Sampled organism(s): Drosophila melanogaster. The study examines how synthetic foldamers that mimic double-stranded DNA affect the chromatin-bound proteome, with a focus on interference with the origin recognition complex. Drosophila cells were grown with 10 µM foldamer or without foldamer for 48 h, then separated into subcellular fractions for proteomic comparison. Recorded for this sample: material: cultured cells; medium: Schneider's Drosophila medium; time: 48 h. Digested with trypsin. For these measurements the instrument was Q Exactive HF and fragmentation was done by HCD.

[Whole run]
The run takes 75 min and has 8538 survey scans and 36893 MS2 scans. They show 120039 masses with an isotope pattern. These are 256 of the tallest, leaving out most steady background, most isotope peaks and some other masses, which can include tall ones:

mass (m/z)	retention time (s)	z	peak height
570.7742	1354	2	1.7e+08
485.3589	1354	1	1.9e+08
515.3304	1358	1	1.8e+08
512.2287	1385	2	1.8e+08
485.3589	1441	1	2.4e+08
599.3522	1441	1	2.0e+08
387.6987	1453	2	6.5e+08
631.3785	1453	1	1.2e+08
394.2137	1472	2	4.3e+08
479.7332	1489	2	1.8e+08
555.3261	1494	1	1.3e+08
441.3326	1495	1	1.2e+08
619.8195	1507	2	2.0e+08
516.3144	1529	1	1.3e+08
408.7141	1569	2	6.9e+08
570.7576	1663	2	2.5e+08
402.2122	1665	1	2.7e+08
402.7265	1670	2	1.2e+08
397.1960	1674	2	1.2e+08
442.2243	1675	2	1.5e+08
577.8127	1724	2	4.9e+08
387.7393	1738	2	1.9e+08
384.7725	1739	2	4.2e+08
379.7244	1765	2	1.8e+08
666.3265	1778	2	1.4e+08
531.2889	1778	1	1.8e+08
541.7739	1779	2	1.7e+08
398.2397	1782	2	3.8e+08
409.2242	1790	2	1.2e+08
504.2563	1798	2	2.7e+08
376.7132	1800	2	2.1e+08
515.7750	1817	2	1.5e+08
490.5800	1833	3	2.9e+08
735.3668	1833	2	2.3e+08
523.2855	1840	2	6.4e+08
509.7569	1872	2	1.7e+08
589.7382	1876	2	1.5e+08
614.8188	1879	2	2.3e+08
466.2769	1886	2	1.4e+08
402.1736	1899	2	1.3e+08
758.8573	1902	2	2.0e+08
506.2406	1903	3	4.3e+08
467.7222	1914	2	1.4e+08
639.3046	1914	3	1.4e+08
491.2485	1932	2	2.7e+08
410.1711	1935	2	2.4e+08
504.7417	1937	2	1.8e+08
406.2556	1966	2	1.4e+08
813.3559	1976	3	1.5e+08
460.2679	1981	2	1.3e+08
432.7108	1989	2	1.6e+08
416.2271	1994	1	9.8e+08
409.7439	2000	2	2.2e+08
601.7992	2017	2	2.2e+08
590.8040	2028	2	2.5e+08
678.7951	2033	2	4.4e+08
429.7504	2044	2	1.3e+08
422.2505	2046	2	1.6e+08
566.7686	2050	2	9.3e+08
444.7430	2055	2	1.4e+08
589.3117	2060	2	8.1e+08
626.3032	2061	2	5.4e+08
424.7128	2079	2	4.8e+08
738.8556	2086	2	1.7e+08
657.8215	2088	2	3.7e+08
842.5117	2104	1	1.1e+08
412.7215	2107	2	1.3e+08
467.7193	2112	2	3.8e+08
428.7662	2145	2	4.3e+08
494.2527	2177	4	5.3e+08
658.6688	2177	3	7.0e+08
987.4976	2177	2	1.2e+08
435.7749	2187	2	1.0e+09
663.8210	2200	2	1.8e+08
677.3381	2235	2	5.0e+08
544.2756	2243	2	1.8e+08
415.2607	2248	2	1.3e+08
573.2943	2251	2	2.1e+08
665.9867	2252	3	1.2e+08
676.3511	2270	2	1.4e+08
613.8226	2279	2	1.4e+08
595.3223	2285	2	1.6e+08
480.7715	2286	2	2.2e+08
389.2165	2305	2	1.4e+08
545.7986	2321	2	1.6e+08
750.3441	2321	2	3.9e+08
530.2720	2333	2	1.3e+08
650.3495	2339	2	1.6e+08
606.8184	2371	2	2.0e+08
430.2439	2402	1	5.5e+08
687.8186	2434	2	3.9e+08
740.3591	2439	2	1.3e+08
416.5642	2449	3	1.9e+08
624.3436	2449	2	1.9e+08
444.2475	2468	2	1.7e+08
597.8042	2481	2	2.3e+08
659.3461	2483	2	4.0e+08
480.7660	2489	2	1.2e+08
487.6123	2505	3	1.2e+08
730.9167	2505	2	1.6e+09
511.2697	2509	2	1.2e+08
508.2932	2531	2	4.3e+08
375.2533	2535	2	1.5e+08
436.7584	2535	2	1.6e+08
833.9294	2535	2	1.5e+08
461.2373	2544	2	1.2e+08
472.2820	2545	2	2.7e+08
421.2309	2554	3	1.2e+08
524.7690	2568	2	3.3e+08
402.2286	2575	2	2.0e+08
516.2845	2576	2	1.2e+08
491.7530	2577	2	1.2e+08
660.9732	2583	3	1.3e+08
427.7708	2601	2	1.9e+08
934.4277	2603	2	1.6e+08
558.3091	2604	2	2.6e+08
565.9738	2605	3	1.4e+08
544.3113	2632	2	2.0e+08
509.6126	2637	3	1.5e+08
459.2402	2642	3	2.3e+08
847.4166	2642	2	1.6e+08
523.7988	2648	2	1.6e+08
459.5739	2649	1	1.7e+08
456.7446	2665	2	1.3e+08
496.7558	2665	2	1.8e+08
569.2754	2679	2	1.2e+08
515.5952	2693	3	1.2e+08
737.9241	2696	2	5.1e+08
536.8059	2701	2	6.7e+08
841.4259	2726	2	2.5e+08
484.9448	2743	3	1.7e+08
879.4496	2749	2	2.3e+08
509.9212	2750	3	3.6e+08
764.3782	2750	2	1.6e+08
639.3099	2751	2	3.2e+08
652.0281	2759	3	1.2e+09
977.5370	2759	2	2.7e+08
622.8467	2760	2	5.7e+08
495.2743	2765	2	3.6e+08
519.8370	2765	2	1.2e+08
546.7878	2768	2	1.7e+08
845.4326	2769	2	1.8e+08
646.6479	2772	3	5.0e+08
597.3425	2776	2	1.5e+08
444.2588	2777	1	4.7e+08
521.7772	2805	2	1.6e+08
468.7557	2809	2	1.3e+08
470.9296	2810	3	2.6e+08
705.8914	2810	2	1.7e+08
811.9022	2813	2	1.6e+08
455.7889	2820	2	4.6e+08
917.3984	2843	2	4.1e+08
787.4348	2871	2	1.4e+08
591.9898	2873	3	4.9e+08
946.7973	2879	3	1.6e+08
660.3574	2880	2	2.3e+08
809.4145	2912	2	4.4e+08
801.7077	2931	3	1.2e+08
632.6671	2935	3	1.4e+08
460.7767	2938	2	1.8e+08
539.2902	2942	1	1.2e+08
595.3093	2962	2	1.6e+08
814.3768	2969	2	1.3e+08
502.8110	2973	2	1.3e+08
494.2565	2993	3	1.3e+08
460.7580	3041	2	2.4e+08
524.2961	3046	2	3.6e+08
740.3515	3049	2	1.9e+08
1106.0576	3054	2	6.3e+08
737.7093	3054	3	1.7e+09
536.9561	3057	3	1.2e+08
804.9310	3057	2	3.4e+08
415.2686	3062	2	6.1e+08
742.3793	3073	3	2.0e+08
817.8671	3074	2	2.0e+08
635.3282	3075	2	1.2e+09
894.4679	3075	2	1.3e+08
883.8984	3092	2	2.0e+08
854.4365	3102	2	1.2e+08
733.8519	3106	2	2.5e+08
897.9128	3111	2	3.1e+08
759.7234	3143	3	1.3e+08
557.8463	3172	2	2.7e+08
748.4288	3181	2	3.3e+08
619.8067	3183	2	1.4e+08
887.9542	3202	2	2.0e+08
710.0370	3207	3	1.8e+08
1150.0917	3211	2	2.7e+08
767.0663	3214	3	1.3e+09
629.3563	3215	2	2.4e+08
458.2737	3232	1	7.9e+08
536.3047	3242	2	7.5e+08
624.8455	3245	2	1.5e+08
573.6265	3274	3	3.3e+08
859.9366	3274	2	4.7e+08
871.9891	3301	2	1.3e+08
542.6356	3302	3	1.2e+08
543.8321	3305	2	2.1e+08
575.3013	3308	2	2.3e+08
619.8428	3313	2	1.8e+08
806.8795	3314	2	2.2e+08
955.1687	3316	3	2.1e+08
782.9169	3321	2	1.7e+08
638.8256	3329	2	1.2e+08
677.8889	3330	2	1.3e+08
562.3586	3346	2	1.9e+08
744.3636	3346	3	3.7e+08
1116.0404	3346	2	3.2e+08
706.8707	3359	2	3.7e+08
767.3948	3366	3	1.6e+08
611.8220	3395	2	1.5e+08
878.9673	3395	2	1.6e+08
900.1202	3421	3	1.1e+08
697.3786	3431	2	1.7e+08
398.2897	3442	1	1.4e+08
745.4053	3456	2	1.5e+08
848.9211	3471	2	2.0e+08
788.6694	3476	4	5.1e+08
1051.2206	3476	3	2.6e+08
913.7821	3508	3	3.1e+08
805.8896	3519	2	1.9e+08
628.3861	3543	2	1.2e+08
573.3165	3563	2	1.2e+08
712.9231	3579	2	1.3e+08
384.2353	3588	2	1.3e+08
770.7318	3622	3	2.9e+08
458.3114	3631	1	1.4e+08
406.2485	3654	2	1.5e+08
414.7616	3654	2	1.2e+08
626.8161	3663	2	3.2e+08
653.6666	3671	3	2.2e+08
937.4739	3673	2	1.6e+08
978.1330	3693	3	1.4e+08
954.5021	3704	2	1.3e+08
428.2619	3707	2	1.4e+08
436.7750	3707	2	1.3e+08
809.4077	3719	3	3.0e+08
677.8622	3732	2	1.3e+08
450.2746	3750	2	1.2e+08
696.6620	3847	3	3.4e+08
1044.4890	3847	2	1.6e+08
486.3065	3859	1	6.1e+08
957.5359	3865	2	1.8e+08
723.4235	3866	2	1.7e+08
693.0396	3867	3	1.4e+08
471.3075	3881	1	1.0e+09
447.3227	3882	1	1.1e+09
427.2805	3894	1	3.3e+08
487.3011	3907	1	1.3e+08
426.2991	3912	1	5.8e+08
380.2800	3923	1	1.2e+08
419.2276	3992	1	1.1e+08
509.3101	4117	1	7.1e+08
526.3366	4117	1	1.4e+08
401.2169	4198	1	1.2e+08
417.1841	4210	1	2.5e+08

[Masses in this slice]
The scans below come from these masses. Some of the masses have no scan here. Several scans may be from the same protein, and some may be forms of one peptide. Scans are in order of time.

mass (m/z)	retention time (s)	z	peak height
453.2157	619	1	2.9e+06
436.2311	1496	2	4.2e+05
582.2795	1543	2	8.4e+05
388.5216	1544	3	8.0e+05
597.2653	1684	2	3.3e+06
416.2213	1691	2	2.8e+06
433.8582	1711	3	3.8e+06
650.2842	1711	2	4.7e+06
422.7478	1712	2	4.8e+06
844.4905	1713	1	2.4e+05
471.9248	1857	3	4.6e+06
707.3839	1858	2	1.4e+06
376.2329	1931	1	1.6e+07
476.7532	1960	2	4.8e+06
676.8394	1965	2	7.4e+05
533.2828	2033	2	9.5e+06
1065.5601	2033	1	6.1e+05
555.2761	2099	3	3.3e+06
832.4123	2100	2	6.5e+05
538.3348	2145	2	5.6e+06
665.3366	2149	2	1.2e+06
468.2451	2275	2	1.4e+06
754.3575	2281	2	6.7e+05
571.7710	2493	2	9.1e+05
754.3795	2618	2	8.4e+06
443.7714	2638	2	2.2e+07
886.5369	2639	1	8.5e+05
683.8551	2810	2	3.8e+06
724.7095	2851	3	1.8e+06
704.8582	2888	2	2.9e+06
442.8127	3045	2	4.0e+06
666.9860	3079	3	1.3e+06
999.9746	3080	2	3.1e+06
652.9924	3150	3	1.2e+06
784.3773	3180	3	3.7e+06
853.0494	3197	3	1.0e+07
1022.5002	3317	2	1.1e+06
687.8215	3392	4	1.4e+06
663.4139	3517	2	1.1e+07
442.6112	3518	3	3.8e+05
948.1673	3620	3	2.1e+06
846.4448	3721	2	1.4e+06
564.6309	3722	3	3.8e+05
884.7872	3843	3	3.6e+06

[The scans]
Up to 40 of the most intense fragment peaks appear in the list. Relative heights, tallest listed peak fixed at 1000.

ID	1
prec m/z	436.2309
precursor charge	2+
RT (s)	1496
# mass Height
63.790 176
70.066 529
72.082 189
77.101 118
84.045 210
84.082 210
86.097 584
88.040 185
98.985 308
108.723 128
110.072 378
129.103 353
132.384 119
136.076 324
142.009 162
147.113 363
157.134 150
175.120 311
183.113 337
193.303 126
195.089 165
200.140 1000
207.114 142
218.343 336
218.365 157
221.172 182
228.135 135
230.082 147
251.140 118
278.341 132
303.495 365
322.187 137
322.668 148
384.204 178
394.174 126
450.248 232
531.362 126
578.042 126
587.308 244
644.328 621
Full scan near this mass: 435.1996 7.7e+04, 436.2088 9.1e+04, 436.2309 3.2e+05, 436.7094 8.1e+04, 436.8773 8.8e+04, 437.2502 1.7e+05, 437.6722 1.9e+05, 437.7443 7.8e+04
Rank 1: NLGHQFR
Confidence: confident, 99%
Marked peaks: y1 175.12 | y2 322.19 | y3 450.25 | y4 587.31 | y5 644.33 | y5^2 322.67 | b2 228.14 | a2 200.14 | imm Q-NH3 84.05 | imm L/I 86.10 | imm H 110.07

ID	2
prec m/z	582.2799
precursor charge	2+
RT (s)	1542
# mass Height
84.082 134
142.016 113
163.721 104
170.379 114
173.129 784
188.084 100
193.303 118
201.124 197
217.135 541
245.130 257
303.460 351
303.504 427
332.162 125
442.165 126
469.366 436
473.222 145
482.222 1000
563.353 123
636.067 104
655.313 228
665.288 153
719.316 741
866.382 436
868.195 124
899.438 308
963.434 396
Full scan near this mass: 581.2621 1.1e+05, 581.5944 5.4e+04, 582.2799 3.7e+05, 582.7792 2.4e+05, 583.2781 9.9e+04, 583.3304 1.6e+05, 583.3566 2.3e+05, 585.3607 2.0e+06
Rank 1: TVPFSGM[Oxidation]SGHK
Confidence: fairly confident, 90%
Marked peaks: y7 719.32 | y8 866.38 | y9 963.43 | y9^2 482.22 | b2 201.12 | y7-CH4SO 655.31 | y9-CH4SO 899.44 | y9-H2O^2 473.22 | a2 173.13 | PF-CO internal 217.14 | PF internal 245.13 | PFS internal 332.16 | imm K-NH3 84.08

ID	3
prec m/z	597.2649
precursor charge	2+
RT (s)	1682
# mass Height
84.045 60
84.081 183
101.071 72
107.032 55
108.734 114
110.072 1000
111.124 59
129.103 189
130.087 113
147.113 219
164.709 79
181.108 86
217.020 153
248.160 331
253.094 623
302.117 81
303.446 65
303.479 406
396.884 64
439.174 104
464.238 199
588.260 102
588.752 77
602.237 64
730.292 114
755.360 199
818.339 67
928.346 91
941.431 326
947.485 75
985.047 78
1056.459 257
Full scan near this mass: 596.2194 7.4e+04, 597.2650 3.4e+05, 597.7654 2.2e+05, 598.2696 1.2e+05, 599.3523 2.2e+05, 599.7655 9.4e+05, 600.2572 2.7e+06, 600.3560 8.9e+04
Rank 1: HDWYQSETK
Confidence: confident, 99%
Marked peaks: y1 147.11 | y2 248.16 | y4 464.24 | y6 755.36 | y7 941.43 | y8 1056.46 | b2 253.09 | b3 439.17 | b4 602.24 | b5 730.29 | y1-H2O 129.10 | y1-NH3 130.09 | b7-H2O 928.35 | p-H2O^2 588.26 | p-NH3^2 588.75 | DW internal 302.12 | imm E-H2O 84.05 | imm K-NH3 84.08 | imm Q 101.07 | imm H 110.07

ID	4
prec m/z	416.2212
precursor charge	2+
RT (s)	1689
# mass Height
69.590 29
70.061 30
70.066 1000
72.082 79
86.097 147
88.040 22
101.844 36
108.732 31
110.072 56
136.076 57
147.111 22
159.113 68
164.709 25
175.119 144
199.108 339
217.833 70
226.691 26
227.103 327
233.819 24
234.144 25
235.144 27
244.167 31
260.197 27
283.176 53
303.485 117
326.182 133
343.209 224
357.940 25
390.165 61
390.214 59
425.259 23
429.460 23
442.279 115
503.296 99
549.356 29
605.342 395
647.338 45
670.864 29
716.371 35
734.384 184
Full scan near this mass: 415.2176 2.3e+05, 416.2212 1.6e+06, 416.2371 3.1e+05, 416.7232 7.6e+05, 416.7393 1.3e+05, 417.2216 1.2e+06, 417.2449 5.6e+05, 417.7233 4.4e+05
Rank 1: PEYVPAR
Confidence: confident, 99%
Marked peaks: y1 175.12 | y3 343.21 | y4 442.28 | y5 605.34 | y6 734.38 | b2 227.10 | b3 390.17 | y3-NH3 326.18 | y6-H2O 716.37 | a2 199.11 | imm P 70.07 | imm V 72.08 | imm Y 136.08

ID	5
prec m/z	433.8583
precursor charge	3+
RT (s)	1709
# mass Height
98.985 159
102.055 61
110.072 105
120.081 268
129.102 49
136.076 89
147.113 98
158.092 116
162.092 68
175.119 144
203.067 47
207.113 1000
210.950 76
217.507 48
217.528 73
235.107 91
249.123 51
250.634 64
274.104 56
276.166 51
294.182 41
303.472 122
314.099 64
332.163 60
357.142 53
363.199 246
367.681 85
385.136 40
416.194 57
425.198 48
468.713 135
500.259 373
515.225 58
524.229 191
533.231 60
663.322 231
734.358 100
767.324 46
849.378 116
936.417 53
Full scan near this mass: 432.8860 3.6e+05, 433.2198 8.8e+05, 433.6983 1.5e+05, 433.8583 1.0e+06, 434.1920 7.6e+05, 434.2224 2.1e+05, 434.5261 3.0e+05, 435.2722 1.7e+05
Rank 1: SFESDAYHSTR
Confidence: confident, 99%
Marked peaks: y1 175.12 | y2 276.17 | y3 363.20 | y4 500.26 | y4^2 250.63 | y5 663.32 | y5^2 332.16 | y6 734.36 | y6^2 367.68 | y7 849.38 | y7^2 425.20 | y8 936.42 | y8^2 468.71 | y9^2 533.23 | b2 235.11 | y1-NH3 158.09 | y7-H2O^2 416.19 | y9-H2O^2 524.23 | a2 207.11 | SD internal 203.07 | SDA internal 274.10 | imm E 102.06 | imm H 110.07 | imm F 120.08 | imm Y 136.08

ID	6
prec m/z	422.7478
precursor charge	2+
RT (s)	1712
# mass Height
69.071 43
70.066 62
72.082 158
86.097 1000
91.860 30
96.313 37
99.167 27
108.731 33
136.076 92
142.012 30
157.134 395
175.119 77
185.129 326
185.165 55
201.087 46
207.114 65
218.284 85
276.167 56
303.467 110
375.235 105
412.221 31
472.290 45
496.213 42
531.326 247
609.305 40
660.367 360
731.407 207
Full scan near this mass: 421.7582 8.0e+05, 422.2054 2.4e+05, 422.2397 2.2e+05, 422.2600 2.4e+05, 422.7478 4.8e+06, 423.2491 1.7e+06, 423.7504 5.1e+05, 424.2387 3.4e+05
Rank 1: IAEGVVTR
Confidence: confident, 99%
Marked peaks: y1 175.12 | y2 276.17 | y3 375.24 | y5 531.33 | y6 660.37 | y7 731.41 | b2 185.13 | a2 157.13 | AE internal 201.09 | imm V 72.08 | imm L/I 86.10

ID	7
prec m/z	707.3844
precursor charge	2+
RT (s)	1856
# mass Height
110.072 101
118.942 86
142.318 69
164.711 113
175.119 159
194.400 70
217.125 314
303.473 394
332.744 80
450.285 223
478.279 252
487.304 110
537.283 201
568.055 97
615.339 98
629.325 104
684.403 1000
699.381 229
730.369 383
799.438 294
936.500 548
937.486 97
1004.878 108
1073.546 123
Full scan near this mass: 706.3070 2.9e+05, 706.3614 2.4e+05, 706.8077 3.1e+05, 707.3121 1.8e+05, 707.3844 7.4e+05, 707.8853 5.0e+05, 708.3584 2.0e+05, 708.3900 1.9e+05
Rank 1: LGGIHHDPALVER
Confidence: fairly confident, 90%
Marked peaks: y1 175.12 | y6 684.40 | y7 799.44 | y8 936.50 | y9 1073.55 | y9^2 537.28 | b5 478.28 | b6 615.34 | b7 730.37 | a5 450.29 | imm H 110.07

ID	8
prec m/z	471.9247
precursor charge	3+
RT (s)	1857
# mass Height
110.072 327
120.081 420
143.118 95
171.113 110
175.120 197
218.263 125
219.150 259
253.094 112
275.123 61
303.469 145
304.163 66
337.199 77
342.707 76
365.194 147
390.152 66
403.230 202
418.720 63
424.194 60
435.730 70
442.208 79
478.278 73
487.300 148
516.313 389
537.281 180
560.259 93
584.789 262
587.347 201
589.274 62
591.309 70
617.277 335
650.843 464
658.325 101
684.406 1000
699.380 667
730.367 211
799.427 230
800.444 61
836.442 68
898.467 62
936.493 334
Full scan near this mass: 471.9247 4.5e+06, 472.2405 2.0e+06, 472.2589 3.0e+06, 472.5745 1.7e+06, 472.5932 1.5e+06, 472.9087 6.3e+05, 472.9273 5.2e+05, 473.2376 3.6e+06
The same neutral mass as scan 7, in a different charge state and at about the same time. Shared peaks include scan 7's b5, b7, y1, y6, y7, y8 and y9^2.
Rank 1: LGGIHHDPALVER
Confidence: confident, 99%
Marked peaks: y1 175.12 | y2 304.16 | y3 403.23 | y4 516.31 | y5 587.35 | y6 684.41 | y6^2 342.71 | y7 799.43 | y8 936.49 | y9^2 537.28 | y12^2 650.84 | b2 171.11 | b5 478.28 | b7 730.37 | b9 898.47 | a2 143.12 | HD internal 253.09 | GGIH internal 365.19 | HHD internal 390.15 | imm H 110.07

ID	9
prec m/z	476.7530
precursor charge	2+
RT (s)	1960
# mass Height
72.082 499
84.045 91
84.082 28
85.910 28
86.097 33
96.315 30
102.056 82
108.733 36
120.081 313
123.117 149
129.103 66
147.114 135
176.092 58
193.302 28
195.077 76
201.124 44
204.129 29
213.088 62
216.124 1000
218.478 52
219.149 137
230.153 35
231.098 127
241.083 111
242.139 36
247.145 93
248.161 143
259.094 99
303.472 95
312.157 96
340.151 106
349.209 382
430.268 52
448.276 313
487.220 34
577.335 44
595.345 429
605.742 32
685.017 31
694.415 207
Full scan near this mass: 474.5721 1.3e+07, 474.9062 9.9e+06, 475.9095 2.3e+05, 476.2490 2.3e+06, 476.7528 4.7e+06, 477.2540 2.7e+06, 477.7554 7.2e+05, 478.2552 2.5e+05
Rank 1: EEVFVTTK
Confidence: confident, 99%
Marked peaks: y1 147.11 | y2 248.16 | y3 349.21 | y4 448.28 | y5 595.35 | y6 694.42 | b2 259.09 | y1-H2O 129.10 | y2-H2O 230.15 | y4-H2O 430.27 | y5-H2O 577.34 | b2-H2O 241.08 | b3-H2O 340.15 | b4-H2O 487.22 | a1 102.06 | a2 231.10 | VT internal 201.12 | VF-CO internal 219.15 | VF internal 247.15 | imm V 72.08 | imm E-H2O 84.05 | imm K-NH3 84.08 | imm F 120.08

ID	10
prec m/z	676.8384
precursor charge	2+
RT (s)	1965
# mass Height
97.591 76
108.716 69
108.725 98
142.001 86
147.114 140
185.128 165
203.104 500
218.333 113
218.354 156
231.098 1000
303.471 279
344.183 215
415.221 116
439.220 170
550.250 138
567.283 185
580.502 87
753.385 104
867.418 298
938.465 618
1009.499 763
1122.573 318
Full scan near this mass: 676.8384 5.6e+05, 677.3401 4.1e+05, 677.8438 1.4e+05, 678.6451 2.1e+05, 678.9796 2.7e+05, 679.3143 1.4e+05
Rank 1: TEIAANSVQYEK
Confidence: confident, 99%
Marked peaks: y1 147.11 | y3 439.22 | y4 567.28 | y6 753.39 | y7 867.42 | y8 938.47 | y9 1009.50 | y10 1122.57 | b2 231.10 | b3 344.18 | b4 415.22 | y4-NH3 550.25 | a2 203.10 | IA internal 185.13

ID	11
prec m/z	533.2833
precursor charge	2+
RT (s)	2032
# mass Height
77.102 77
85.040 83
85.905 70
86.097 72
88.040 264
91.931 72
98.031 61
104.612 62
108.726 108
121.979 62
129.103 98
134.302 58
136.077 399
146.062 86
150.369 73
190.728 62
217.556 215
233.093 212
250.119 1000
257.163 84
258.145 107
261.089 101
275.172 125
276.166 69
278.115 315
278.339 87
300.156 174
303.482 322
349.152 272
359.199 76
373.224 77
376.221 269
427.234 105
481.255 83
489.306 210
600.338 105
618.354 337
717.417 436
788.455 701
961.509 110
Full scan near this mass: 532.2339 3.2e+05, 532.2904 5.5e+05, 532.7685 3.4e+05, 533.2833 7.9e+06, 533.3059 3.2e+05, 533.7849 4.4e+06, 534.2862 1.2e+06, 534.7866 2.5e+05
Rank 1: NYAVEITQK
Confidence: confident, 99%
Marked peaks: y2 275.17 | y3 376.22 | y4 489.31 | y5 618.35 | y6 717.42 | y7 788.46 | b2 278.12 | b3 349.15 | y1-H2O 129.10 | y2-H2O 257.16 | y2-NH3 258.15 | y5-H2O 600.34 | b2-NH3 261.09 | a2 250.12 | AVE internal 300.16 | imm L/I 86.10 | imm Y 136.08

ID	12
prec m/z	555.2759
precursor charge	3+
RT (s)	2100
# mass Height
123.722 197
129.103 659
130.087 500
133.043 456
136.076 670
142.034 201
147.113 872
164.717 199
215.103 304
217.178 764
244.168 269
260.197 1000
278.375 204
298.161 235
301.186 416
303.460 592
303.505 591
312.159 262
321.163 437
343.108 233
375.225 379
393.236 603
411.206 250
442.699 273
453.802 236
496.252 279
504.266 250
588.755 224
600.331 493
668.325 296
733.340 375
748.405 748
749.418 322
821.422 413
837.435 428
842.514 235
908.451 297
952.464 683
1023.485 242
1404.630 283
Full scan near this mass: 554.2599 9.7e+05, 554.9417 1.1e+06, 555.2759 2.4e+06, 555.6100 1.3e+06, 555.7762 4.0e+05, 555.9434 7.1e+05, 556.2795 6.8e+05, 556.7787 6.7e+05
Rank 1: RVHM[Oxidation]TADGYELDLK
Confidence: confident, 99%
Marked peaks: y1 147.11 | y2 260.20 | y3 375.23 | y7 837.44 | y8 952.46 | b3 393.24 | b5^2 321.16 | b10^2 588.76 | b12 1404.63 | y1-H2O 129.10 | y1-NH3 130.09 | y5-NH3 600.33 | b5-H2O^2 312.16 | imm Y 136.08

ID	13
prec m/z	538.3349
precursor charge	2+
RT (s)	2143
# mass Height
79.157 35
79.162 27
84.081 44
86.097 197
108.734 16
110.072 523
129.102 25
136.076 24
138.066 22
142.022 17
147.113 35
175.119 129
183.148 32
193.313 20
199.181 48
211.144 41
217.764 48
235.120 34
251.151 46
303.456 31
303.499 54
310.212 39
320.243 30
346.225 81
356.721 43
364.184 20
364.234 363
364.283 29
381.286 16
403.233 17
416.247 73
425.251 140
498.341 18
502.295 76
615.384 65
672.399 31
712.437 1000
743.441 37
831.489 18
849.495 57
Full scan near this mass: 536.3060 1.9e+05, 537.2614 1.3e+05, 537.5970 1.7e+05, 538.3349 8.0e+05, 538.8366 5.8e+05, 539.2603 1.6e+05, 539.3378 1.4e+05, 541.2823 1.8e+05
Rank 1: LLHPIVVER
Confidence: confident, 99%
Marked peaks: y1 175.12 | y3 403.23 | y4 502.30 | y5 615.38 | y6 712.44 | y6^2 356.72 | y7 849.50 | y7^2 425.25 | b3 364.23 | y7-H2O 831.49 | y7-H2O^2 416.25 | b3-H2O 346.23 | a2 199.18 | PI-CO internal 183.15 | PI internal 211.14 | HP internal 235.12 | LH internal 251.15 | PIV internal 310.21 | imm L/I 86.10 | imm H 110.07

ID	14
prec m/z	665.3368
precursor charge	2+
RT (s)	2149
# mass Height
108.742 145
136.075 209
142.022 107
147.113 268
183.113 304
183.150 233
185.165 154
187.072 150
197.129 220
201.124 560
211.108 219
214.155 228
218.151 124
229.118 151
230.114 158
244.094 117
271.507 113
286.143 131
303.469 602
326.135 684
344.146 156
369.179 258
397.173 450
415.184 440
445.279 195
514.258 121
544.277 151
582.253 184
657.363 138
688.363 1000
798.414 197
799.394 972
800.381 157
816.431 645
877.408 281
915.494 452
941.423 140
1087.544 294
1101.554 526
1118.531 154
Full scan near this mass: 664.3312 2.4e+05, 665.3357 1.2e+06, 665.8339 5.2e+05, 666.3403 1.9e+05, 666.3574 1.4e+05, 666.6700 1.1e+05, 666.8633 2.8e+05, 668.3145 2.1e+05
Rank 1: EVDAVQGADNLAK
Confidence: confident, 99%
Marked peaks: y1 147.11 | y2 218.15 | y4 445.28 | y7 688.36 | y8 816.43 | y9 915.49 | y11 1101.55 | b2 229.12 | b3 344.15 | b4 415.18 | b5 514.26 | y8-H2O 798.41 | y8-NH3 799.39 | b2-H2O 211.11 | b3-H2O 326.14 | b4-H2O 397.17 | a2 201.12 | DA internal 187.07 | GAD internal 244.09 | VDA internal 286.14

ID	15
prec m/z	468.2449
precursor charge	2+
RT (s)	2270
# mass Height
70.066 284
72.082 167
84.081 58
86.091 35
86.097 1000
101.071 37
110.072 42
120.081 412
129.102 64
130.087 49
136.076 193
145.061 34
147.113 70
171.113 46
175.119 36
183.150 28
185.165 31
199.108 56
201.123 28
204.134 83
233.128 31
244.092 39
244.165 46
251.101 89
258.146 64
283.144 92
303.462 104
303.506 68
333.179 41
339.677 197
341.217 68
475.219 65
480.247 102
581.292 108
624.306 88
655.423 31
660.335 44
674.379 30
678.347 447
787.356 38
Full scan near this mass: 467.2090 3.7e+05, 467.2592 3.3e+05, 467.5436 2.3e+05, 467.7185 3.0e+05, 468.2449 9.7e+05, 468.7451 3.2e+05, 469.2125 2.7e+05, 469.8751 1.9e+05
Rank 1: SGLPTFEGK
Confidence: confident, 99%
Marked peaks: y1 147.11 | y2 204.13 | y3 333.18 | y4 480.25 | y5 581.29 | y6 678.35 | y6^2 339.68 | b2 145.06 | b3 258.15 | y1-H2O 129.10 | y1-NH3 130.09 | y6-H2O 660.34 | GL internal 171.11 | PT internal 199.11 | PTFE internal 475.22 | imm P 70.07 | imm K-NH3 84.08 | imm L/I 86.10 | imm F 120.08

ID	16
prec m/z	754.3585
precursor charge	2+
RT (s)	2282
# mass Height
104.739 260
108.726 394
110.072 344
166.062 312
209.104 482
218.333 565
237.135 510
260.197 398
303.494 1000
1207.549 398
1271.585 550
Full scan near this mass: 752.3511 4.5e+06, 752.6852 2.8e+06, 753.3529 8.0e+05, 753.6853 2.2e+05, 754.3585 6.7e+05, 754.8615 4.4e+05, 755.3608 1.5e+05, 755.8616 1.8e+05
Rank 1: VHM[Oxidation]TADGYELDLK
Confidence: tentative, 60%
Marked peaks: y2 260.20 | y11 1271.59 | b2 237.14 | imm H 110.07

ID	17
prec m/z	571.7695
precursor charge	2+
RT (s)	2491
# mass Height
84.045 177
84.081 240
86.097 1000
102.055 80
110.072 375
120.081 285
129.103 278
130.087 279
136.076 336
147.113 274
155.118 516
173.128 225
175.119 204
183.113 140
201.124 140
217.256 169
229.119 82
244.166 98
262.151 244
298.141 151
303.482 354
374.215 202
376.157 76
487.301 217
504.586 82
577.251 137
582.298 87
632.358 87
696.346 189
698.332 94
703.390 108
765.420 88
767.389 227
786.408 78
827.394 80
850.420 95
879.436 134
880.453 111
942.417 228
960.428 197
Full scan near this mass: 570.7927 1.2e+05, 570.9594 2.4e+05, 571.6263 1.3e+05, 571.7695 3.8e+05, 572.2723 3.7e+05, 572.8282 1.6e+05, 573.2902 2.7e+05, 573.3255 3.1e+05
Rank 1: LDM[Oxidation]ANFM[Oxidation]LR
Confidence: leaning, 75%
Marked peaks: y1 175.12 | y4 582.30 | y5 696.35 | y6 767.39 | b2 229.12 | b3 376.16 | y6-CH4SO 703.39 | y7-CH4SO 850.42 | a2 201.12 | imm L/I 86.10 | imm F 120.08

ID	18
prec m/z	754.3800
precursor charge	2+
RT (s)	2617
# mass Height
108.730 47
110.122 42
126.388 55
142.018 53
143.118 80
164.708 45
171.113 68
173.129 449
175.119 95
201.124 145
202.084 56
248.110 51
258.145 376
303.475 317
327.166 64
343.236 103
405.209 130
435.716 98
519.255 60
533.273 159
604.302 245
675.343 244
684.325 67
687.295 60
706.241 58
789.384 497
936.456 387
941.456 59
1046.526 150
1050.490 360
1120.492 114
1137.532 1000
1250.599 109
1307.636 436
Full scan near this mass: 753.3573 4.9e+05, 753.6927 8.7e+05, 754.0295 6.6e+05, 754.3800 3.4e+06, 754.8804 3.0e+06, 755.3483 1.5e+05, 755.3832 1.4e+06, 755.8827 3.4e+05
Rank 1: SIGLSNFNAAQTER
Confidence: confident, 99%
Marked peaks: y1 175.12 | y3 405.21 | y4 533.27 | y5 604.30 | y6 675.34 | y7 789.38 | y8 936.46 | y9 1050.49 | y10 1137.53 | y11 1250.60 | y12 1307.64 | b2 201.12 | b3 258.15 | y10-NH3 1120.49 | a2 173.13 | IG-CO internal 143.12 | IG internal 171.11 | SN internal 202.08

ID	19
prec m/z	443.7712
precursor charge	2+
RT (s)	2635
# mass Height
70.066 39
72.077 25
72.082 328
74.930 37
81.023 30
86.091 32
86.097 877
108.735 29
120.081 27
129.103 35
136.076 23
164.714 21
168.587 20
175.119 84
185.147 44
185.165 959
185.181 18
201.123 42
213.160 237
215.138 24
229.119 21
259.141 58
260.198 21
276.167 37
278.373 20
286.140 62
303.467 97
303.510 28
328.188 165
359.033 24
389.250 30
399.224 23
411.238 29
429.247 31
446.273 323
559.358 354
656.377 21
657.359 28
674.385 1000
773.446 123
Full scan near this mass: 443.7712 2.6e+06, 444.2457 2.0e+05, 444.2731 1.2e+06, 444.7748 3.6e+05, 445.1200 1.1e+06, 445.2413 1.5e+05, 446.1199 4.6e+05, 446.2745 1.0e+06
Rank 1: LVDLGLTR
Confidence: confident, 99%
Marked peaks: y1 175.12 | y2 276.17 | y3 389.25 | y4 446.27 | y5 559.36 | y6 674.39 | y7 773.45 | b2 213.16 | b3 328.19 | y2-NH3 259.14 | y4-NH3 429.25 | y6-H2O 656.38 | y6-NH3 657.36 | a2 185.17 | DL-CO internal 201.12 | LT internal 215.14 | DL internal 229.12 | DLG internal 286.14 | DLGL internal 399.22 | imm V 72.08 | imm L/I 86.10

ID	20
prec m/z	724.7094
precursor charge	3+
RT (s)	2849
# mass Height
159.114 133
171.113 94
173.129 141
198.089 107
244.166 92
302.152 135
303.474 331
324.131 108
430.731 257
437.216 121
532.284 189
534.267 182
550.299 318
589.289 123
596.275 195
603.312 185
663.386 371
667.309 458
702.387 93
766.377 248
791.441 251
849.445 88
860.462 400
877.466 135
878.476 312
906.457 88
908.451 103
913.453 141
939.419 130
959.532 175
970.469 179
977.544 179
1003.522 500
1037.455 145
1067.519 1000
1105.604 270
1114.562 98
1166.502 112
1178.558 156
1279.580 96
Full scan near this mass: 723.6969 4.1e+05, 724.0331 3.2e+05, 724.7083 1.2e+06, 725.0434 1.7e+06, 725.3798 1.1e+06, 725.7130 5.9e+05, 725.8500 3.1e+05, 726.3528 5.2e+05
Rank 1: EHGILIQSVQPGFVATNM[Oxidation]SK
Confidence: confident, 99%
Marked peaks: y5 596.28 | y6 667.31 | y7 766.38 | y8 913.45 | y9 970.47 | y10 1067.52 | y10^2 534.27 | b3 324.13 | b4 437.22 | b5 550.30 | b6 663.39 | b7 791.44 | b8 878.48 | b9 977.54 | b10 1105.60 | y6-CH4SO 603.31 | y8-CH4SO 849.45 | y10-CH4SO 1003.52 | y11-NH3 1178.56 | y11-H2O^2 589.29 | b5-H2O 532.28 | b8-H2O 860.46 | b8-H2O^2 430.73 | b9-H2O 959.53 | GI internal 171.11 | PGF internal 302.15

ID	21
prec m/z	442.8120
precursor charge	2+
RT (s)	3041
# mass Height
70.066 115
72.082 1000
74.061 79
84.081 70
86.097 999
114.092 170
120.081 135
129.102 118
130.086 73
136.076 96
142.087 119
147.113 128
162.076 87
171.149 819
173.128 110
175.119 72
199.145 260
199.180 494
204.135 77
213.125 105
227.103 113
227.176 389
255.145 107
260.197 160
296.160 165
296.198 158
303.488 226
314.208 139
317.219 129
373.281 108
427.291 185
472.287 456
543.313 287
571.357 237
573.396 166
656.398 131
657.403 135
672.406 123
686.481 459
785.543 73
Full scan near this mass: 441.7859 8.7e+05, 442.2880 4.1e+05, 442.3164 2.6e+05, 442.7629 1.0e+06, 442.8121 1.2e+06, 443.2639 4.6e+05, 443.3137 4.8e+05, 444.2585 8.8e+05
Rank 1: VVITVLLK
Confidence: confident, 99%
Marked peaks: y1 147.11 | y2 260.20 | y3 373.28 | y5 573.40 | y6 686.48 | y7 785.54 | b2 199.15 | y1-H2O 129.10 | y1-NH3 130.09 | a2 171.15 | LL-CO internal 199.18 | LL internal 227.18 | VIT-H2O internal 296.20 | VIT internal 314.21 | ITVL internal 427.29 | imm V 72.08 | imm T 74.06 | imm K-NH3 84.08 | imm L/I 86.10

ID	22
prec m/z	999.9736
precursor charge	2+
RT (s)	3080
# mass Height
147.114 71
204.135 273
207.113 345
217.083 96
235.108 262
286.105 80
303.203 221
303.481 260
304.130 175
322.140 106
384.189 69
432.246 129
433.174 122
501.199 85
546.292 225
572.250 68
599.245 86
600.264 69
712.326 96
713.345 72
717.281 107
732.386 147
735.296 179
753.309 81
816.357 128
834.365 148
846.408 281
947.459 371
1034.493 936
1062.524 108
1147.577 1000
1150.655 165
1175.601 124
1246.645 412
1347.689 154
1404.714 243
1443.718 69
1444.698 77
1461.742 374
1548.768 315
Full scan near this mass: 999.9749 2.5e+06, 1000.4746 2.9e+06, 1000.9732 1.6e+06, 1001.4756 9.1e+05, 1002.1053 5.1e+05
Rank 1: SFSESGGTVLSTNWNEVGK
Confidence: confident, 99%
Marked peaks: y1 147.11 | y2 204.14 | y3 303.20 | y4 432.25 | y5 546.29 | y7 846.41 | y8 947.46 | y9 1034.49 | y10 1147.58 | y11 1246.65 | y12 1347.69 | y13 1404.71 | y14 1461.74 | y15 1548.77 | b2 235.11 | b3 322.14 | b8 753.31 | y14-H2O 1443.72 | y14-NH3 1444.70 | b3-H2O 304.13 | b4-H2O 433.17 | b8-H2O 735.30 | b9-H2O 834.37 | a2 207.11 | SE internal 217.08

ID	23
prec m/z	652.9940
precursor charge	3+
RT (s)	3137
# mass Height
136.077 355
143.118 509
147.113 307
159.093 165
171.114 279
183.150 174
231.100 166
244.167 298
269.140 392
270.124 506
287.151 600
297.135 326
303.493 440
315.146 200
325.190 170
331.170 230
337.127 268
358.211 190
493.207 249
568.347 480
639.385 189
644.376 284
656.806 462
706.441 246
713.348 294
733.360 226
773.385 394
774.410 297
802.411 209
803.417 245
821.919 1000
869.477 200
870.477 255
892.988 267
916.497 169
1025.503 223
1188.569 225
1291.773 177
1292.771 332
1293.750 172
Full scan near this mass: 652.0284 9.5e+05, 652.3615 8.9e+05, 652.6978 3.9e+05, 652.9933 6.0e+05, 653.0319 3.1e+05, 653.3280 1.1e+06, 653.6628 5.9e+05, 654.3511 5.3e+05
Rank 1: QWPPFLYDEHAQNLAK
Confidence: fairly confident, 90%
Marked peaks: y1 147.11 | y6 644.38 | y9 1025.50 | y10 1188.57 | y13^2 773.39 | y14^2 821.92 | b2 315.15 | b2-H2O 297.14 | a2 287.15 | PPFLYD internal 733.36 | imm Y 136.08 | imm W 159.09
Likely also present: VAPEEHPVLLTEAPLNPK, charge 3, m/z 652.03; its peaks: b2 171.11 | y2 244.17 | y3 358.21 | y5 568.35 | y6 639.39 | y8 869.48 | y12 1291.77

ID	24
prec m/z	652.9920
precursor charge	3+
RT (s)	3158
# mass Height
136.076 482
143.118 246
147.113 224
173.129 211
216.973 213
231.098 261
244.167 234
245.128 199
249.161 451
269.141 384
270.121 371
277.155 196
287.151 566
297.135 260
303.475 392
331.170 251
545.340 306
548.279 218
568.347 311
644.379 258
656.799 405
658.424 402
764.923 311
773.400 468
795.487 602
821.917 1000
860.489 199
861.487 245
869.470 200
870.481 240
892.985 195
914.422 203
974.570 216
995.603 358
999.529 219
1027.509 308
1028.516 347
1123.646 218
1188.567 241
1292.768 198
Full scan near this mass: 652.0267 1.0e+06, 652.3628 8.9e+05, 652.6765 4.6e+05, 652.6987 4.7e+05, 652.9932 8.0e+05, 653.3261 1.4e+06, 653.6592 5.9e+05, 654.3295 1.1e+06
The same precursor as scan 23 and at about the same time. Shared peaks include scan 23's y1, y6, y10, y13^2 and y14^2.
Rank 1: QWPPFLYDEHAQNLAK
Confidence: fairly confident, 90%
Marked peaks: y1 147.11 | y6 644.38 | y10 1188.57 | y13^2 773.40 | y14^2 821.92 | y14^3 548.28 | b2-H2O 297.14 | a2 287.15 | imm Y 136.08

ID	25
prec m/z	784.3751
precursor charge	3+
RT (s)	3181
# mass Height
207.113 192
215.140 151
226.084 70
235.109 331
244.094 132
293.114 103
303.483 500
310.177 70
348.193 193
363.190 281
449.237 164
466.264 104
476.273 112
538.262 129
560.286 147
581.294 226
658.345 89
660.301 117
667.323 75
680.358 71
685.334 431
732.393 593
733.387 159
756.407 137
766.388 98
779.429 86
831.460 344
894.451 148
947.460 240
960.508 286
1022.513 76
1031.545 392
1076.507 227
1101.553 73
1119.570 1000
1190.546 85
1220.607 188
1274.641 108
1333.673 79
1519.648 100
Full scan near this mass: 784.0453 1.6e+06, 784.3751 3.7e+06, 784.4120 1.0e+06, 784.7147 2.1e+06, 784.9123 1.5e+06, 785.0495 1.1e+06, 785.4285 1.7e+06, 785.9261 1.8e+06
Rank 1: HLDTAFVYENEAEVGQAISEK via the M+1 peak
Confidence: fairly confident, 90%
Marked peaks: y3 363.19 | y4 476.27 | y7 732.39 | y8 831.46 | y9 960.51 | y10 1031.55 | y12 1274.64 | b5 538.26 | b6 685.33 | b8 947.46 | b9 1076.51 | b10 1190.55 | b11^2 660.30 | b13 1519.65 | y6-NH3 658.35 | b6-H2O 667.32 | b7-H2O 766.39 | EN-H2O internal 226.08 | EN internal 244.09 | YE internal 293.11

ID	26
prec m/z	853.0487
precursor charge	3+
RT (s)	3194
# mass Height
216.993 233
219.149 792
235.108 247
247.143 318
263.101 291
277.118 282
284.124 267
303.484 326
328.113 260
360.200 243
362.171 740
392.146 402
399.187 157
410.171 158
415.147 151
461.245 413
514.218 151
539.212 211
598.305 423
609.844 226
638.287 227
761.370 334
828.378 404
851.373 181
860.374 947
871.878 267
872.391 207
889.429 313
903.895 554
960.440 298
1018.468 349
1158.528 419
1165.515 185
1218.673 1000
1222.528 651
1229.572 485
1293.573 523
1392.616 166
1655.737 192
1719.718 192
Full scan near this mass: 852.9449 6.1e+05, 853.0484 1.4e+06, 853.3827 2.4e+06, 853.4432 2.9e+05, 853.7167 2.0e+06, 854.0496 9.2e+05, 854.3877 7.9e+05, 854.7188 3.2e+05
Rank 1: VFDFELSPDDVAGM[Oxidation]EQYHTGQR
Confidence: confident, 99%
Marked peaks: y3 360.20 | y4 461.25 | y5 598.31 | y6 761.37 | y7 889.43 | y8 1018.47 | y10 1222.53 | y11 1293.57 | y15 1719.72 | y15^2 860.37 | y16^2 903.90 | y17^2 960.44 | b2 247.14 | b3 362.17 | b5 638.29 | b10 1165.52 | b13 1392.62 | y7-NH3 872.39 | y10-CH4SO 1158.53 | y11-CH4SO 1229.57 | y15-CH4SO 1655.74 | y15-CH4SO^2 828.38 | y15-H2O^2 851.37 | a2 219.15 | FD-CO internal 235.11 | FD internal 263.10 | FE internal 277.12 | PDD internal 328.11 | DFE internal 392.15 | FDF internal 410.17 | SPDD internal 415.15 | FDFE internal 539.21

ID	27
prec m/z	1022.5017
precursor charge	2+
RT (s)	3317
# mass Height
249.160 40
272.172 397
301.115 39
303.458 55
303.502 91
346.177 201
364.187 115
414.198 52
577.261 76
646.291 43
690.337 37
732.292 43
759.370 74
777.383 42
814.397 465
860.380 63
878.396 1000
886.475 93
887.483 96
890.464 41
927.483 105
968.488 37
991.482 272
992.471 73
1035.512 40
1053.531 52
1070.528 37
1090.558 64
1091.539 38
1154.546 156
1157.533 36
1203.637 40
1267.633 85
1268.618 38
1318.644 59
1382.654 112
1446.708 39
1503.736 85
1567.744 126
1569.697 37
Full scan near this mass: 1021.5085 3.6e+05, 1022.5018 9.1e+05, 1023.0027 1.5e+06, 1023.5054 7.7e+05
Rank 1: ISYLGQDLYIPTM[Oxidation]EQEK
Confidence: fairly confident, 90%
Marked peaks: y7 878.40 | y8 991.48 | y9 1154.55 | y10 1267.63 | y11 1382.65 | y13 1567.74 | b3 364.19 | b7 777.38 | b8 890.46 | b9 1053.53 | y7-CH4SO 814.40 | y7-H2O 860.38 | y8-CH4SO 927.48 | y10-CH4SO 1203.64 | y13-CH4SO 1503.74 | b3-H2O 346.18 | b7-H2O 759.37 | b9-H2O 1035.51 | GQD internal 301.12 | LGQD internal 414.20 | PTM[Oxidation]EQE internal 732.29

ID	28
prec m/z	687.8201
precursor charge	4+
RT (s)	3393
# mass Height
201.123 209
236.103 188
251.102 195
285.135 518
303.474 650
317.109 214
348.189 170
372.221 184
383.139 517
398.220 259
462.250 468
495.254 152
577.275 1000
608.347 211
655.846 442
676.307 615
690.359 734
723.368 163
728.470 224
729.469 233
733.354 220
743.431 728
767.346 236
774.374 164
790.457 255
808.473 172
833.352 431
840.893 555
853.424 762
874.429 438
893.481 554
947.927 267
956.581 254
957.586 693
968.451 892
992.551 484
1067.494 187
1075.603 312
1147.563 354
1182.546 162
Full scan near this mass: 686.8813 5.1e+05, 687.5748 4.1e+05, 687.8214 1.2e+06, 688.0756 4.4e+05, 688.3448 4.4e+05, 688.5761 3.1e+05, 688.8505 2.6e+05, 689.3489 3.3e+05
Rank 1: FHNDSNVHGTLELTDVDYLDTWR via the M+1 peak
Confidence: fairly confident, 85%
Marked peaks: y3 462.25 | y4 577.28 | y5 690.36 | y6 853.42 | y7 968.45 | y9 1182.55 | b2 285.14 | b12^2 676.31 | b15^2 840.89 | b17^2 947.93 | b14-H2O^2 774.37 | NDS internal 317.11

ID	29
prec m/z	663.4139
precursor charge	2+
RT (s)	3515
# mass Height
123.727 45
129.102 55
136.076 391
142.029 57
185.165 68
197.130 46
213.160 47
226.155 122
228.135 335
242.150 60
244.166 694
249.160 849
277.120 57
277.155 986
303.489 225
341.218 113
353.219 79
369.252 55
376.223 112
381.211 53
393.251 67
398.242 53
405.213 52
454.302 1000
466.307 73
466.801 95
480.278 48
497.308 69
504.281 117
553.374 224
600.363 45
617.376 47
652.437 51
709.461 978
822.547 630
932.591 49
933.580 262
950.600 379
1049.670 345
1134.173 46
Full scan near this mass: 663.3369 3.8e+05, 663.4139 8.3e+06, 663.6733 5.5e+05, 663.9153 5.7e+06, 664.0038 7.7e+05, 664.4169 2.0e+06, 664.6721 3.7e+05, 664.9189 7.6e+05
Rank 1: YLVQLGVVPLPK
Confidence: confident, 99%
Marked peaks: y2 244.17 | y4 454.30 | y5 553.37 | y6 652.44 | y7 709.46 | y8 822.55 | y9 950.60 | y10 1049.67 | b2 277.16 | b3 376.22 | b4 504.28 | y1-H2O 129.10 | y2-H2O 226.16 | y9-NH3 933.58 | a2 249.16 | LV-CO internal 185.17 | VP internal 197.13 | LV internal 213.16 | VQ internal 228.14 | QL internal 242.15 | LVQ internal 341.22 | GVVP internal 353.22 | LGVV internal 369.25 | VQLG internal 398.24 | imm Y 136.08

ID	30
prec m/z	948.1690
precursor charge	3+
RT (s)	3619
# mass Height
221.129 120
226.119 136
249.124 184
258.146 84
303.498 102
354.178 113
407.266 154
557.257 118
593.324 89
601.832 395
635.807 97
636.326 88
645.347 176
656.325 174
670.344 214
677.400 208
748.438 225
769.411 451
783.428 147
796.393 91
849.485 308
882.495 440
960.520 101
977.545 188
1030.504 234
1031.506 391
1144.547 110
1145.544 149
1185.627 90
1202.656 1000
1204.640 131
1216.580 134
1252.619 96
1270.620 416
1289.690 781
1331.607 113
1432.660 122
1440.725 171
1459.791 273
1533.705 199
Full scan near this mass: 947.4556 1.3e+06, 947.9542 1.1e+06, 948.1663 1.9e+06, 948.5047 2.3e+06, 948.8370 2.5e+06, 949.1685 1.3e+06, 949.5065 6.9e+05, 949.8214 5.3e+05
Rank 1: VPAETSAIITDDGIGISPQQTAGNVFLK
Confidence: fairly confident, 90%
Marked peaks: y3 407.27 | y6 677.40 | y7 748.44 | y8 849.49 | y9 977.55 | y11 1202.66 | y11^2 601.83 | y12 1289.69 | y12^2 645.35 | y14 1459.79 | b7 656.33 | b8 769.41 | b9 882.50 | b13 1270.62 | b15 1440.73 | y9-NH3 960.52 | y11-NH3 1185.63 | y11-NH3^2 593.32 | b13-H2O 1252.62 | PQ internal 226.12 | GIS internal 258.15 | PQQ internal 354.18 | PAETSA internal 557.26

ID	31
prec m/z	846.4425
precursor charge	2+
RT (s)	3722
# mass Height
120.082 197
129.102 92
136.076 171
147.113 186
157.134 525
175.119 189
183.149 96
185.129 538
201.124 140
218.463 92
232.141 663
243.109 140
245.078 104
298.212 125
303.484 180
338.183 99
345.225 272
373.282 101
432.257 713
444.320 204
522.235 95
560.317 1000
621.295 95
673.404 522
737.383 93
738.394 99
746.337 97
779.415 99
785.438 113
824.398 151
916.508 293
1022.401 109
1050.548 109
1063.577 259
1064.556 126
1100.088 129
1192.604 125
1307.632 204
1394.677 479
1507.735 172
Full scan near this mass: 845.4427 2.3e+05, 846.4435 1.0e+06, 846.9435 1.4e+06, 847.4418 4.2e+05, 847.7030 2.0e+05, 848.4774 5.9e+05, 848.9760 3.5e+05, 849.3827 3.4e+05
Rank 1: AILSDEFDEDIALIK
Confidence: confident, 99%
Marked peaks: y1 147.11 | y3 373.28 | y4 444.32 | y8 916.51 | y9 1063.58 | y10 1192.60 | y11 1307.63 | y12 1394.68 | y13 1507.74 | b2 185.13 | b3 298.21 | y1-H2O 129.10 | a2 157.13 | imm F 120.08

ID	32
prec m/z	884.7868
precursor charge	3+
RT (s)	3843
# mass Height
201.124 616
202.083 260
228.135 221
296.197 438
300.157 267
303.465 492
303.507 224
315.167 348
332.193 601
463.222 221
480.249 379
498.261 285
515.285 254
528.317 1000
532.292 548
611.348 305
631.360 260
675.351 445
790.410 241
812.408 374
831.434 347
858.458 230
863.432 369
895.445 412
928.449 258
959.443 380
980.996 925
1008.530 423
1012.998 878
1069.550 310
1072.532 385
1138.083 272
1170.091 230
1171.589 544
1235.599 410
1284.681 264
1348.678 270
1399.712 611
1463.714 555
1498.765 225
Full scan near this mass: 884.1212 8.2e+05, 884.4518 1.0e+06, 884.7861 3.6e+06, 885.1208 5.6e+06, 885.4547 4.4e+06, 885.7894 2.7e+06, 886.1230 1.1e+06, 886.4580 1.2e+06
Rank 1: LSLSNLGLEYVDLYLM[Oxidation]HM[Oxidation]PVGQK
Confidence: confident, 99%
Marked peaks: y3 332.19 | y5 528.32 | y6 675.35 | y7 812.41 | y8 959.44 | y9 1072.53 | y10 1235.60 | y11 1348.68 | y12 1463.71 | y14^2 863.43 | y17^2 1013.00 | y18^2 1069.55 | y20^2 1170.09 | b2 201.12 | b5 515.29 | y3-NH3 315.17 | y8-CH4SO 895.45 | y9-CH4SO 1008.53 | y11-CH4SO 1284.68 | y12-CH4SO 1399.71 | y20-CH4SO^2 1138.08 | b3-H2O 296.20 | b5-NH3 498.26 | b6-NH3 611.35 | b17-NH3^2 981.00 | SN internal 202.08 | NL internal 228.14 | GLE internal 300.16 | GLEY internal 463.22

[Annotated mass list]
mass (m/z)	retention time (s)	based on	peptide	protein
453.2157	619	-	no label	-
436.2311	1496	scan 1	NLGHQFR	Bcat
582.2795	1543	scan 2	TVPFSGM[Oxidation]SGHK	Ar4
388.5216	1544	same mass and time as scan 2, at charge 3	TVPFSGM[Oxidation]SGHK	Ar4
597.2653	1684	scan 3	HDWYQSETK	Sgt1
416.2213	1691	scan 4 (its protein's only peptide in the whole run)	PEYVPAR	Thioredoxin domain-containing protein 17 (Q32V02) (rests on one peptide)
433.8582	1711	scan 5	SFESDAYHSTR	Ar4
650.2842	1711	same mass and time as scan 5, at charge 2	SFESDAYHSTR	Ar4
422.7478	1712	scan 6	IAEGVVTR	Ar4
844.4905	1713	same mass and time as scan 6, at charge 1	IAEGVVTR	Ar4
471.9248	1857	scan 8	LGGIHHDPALVER	Ar4
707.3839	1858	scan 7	LGGIHHDPALVER	Ar4
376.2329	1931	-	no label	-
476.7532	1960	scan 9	EEVFVTTK	Ar4
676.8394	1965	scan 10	TEIAANSVQYEK	LD23868p (Q9W461)
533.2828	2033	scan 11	NYAVEITQK	Sgt1
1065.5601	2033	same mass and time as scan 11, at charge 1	NYAVEITQK	Sgt1
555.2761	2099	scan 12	RVHM[Oxidation]TADGYELDLK	Sgt1
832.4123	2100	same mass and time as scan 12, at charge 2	RVHM[Oxidation]TADGYELDLK	Sgt1
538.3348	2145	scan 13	LLHPIVVER	Sgt1
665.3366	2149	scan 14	EVDAVQGADNLAK	LD07624p (Q7K157)
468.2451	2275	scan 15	SGLPTFEGK	Bcat
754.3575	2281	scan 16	VHM[Oxidation]TADGYELDLK (uncertain)	Sgt1, if the peptide is right
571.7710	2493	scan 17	LDM[Oxidation]ANFM[Oxidation]LR (uncertain)	LD23868p (Q9W461), if the peptide is right
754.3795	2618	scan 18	SIGLSNFNAAQTER	Ar4
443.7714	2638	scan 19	LVDLGLTR	Ar4
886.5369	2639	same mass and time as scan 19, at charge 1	LVDLGLTR	Ar4
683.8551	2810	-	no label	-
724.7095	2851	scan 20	EHGILIQSVQPGFVATNM[Oxidation]SK	spidey
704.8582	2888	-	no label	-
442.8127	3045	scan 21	VVITVLLK	Sgt1
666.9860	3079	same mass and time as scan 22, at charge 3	SFSESGGTVLSTNWNEVGK	Sgt1
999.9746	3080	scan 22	SFSESGGTVLSTNWNEVGK	Sgt1
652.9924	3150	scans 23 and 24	QWPPFLYDEHAQNLAK	Ar4
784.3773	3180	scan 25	HLDTAFVYENEAEVGQAISEK via the M+1 peak	Ar4
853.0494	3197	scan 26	VFDFELSPDDVAGM[Oxidation]EQYHTGQR	Ar4
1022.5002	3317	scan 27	ISYLGQDLYIPTM[Oxidation]EQEK	Bcat
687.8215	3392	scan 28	FHNDSNVHGTLELTDVDYLDTWR via the M+1 peak	Ar4
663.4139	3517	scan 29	YLVQLGVVPLPK	Ar4
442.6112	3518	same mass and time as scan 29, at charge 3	YLVQLGVVPLPK	Ar4
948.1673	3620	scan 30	VPAETSAIITDDGIGISPQQTAGNVFLK	Ufm1
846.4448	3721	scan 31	AILSDEFDEDIALIK	LD07624p (Q7K157)
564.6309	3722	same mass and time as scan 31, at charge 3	AILSDEFDEDIALIK	LD07624p (Q7K157)
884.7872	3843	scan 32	LSLSNLGLEYVDLYLM[Oxidation]HM[Oxidation]PVGQK	Ar4

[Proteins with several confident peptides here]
- Scans 1, 15 and 27: 3 peptides of Branched-chain-amino-acid aminotransferase (Bcat, Q9VYD5). These scans cover residues 73-79, 184-192 and 400-416 of its 443 residues.
- Scans 2, 5, 6, 7, 8, 9, 18, 19, 23, 24, 25, 26, 28, 29 and 32: 13 peptides of LD24696p (Ar4, Q7JVH6). These scans cover residues 26-36, 45-94, 98-143, 148-169, 219-234, 247-258 and 271-303 of its 311 residues.
- Scans 3, 11, 12, 13, 21 and 22: 6 peptides of RH27607p (Sgt1, Q8SY87). These scans cover residues 5-21, 27-58 and 142-160 of its 178 residues. Scan 16 may belong here too.
- Scans 14 and 31: 2 peptides of LD07624p (Dmel\CG10927, Q7K157). These scans cover residues 26-40 and 274-286 of its 360 residues.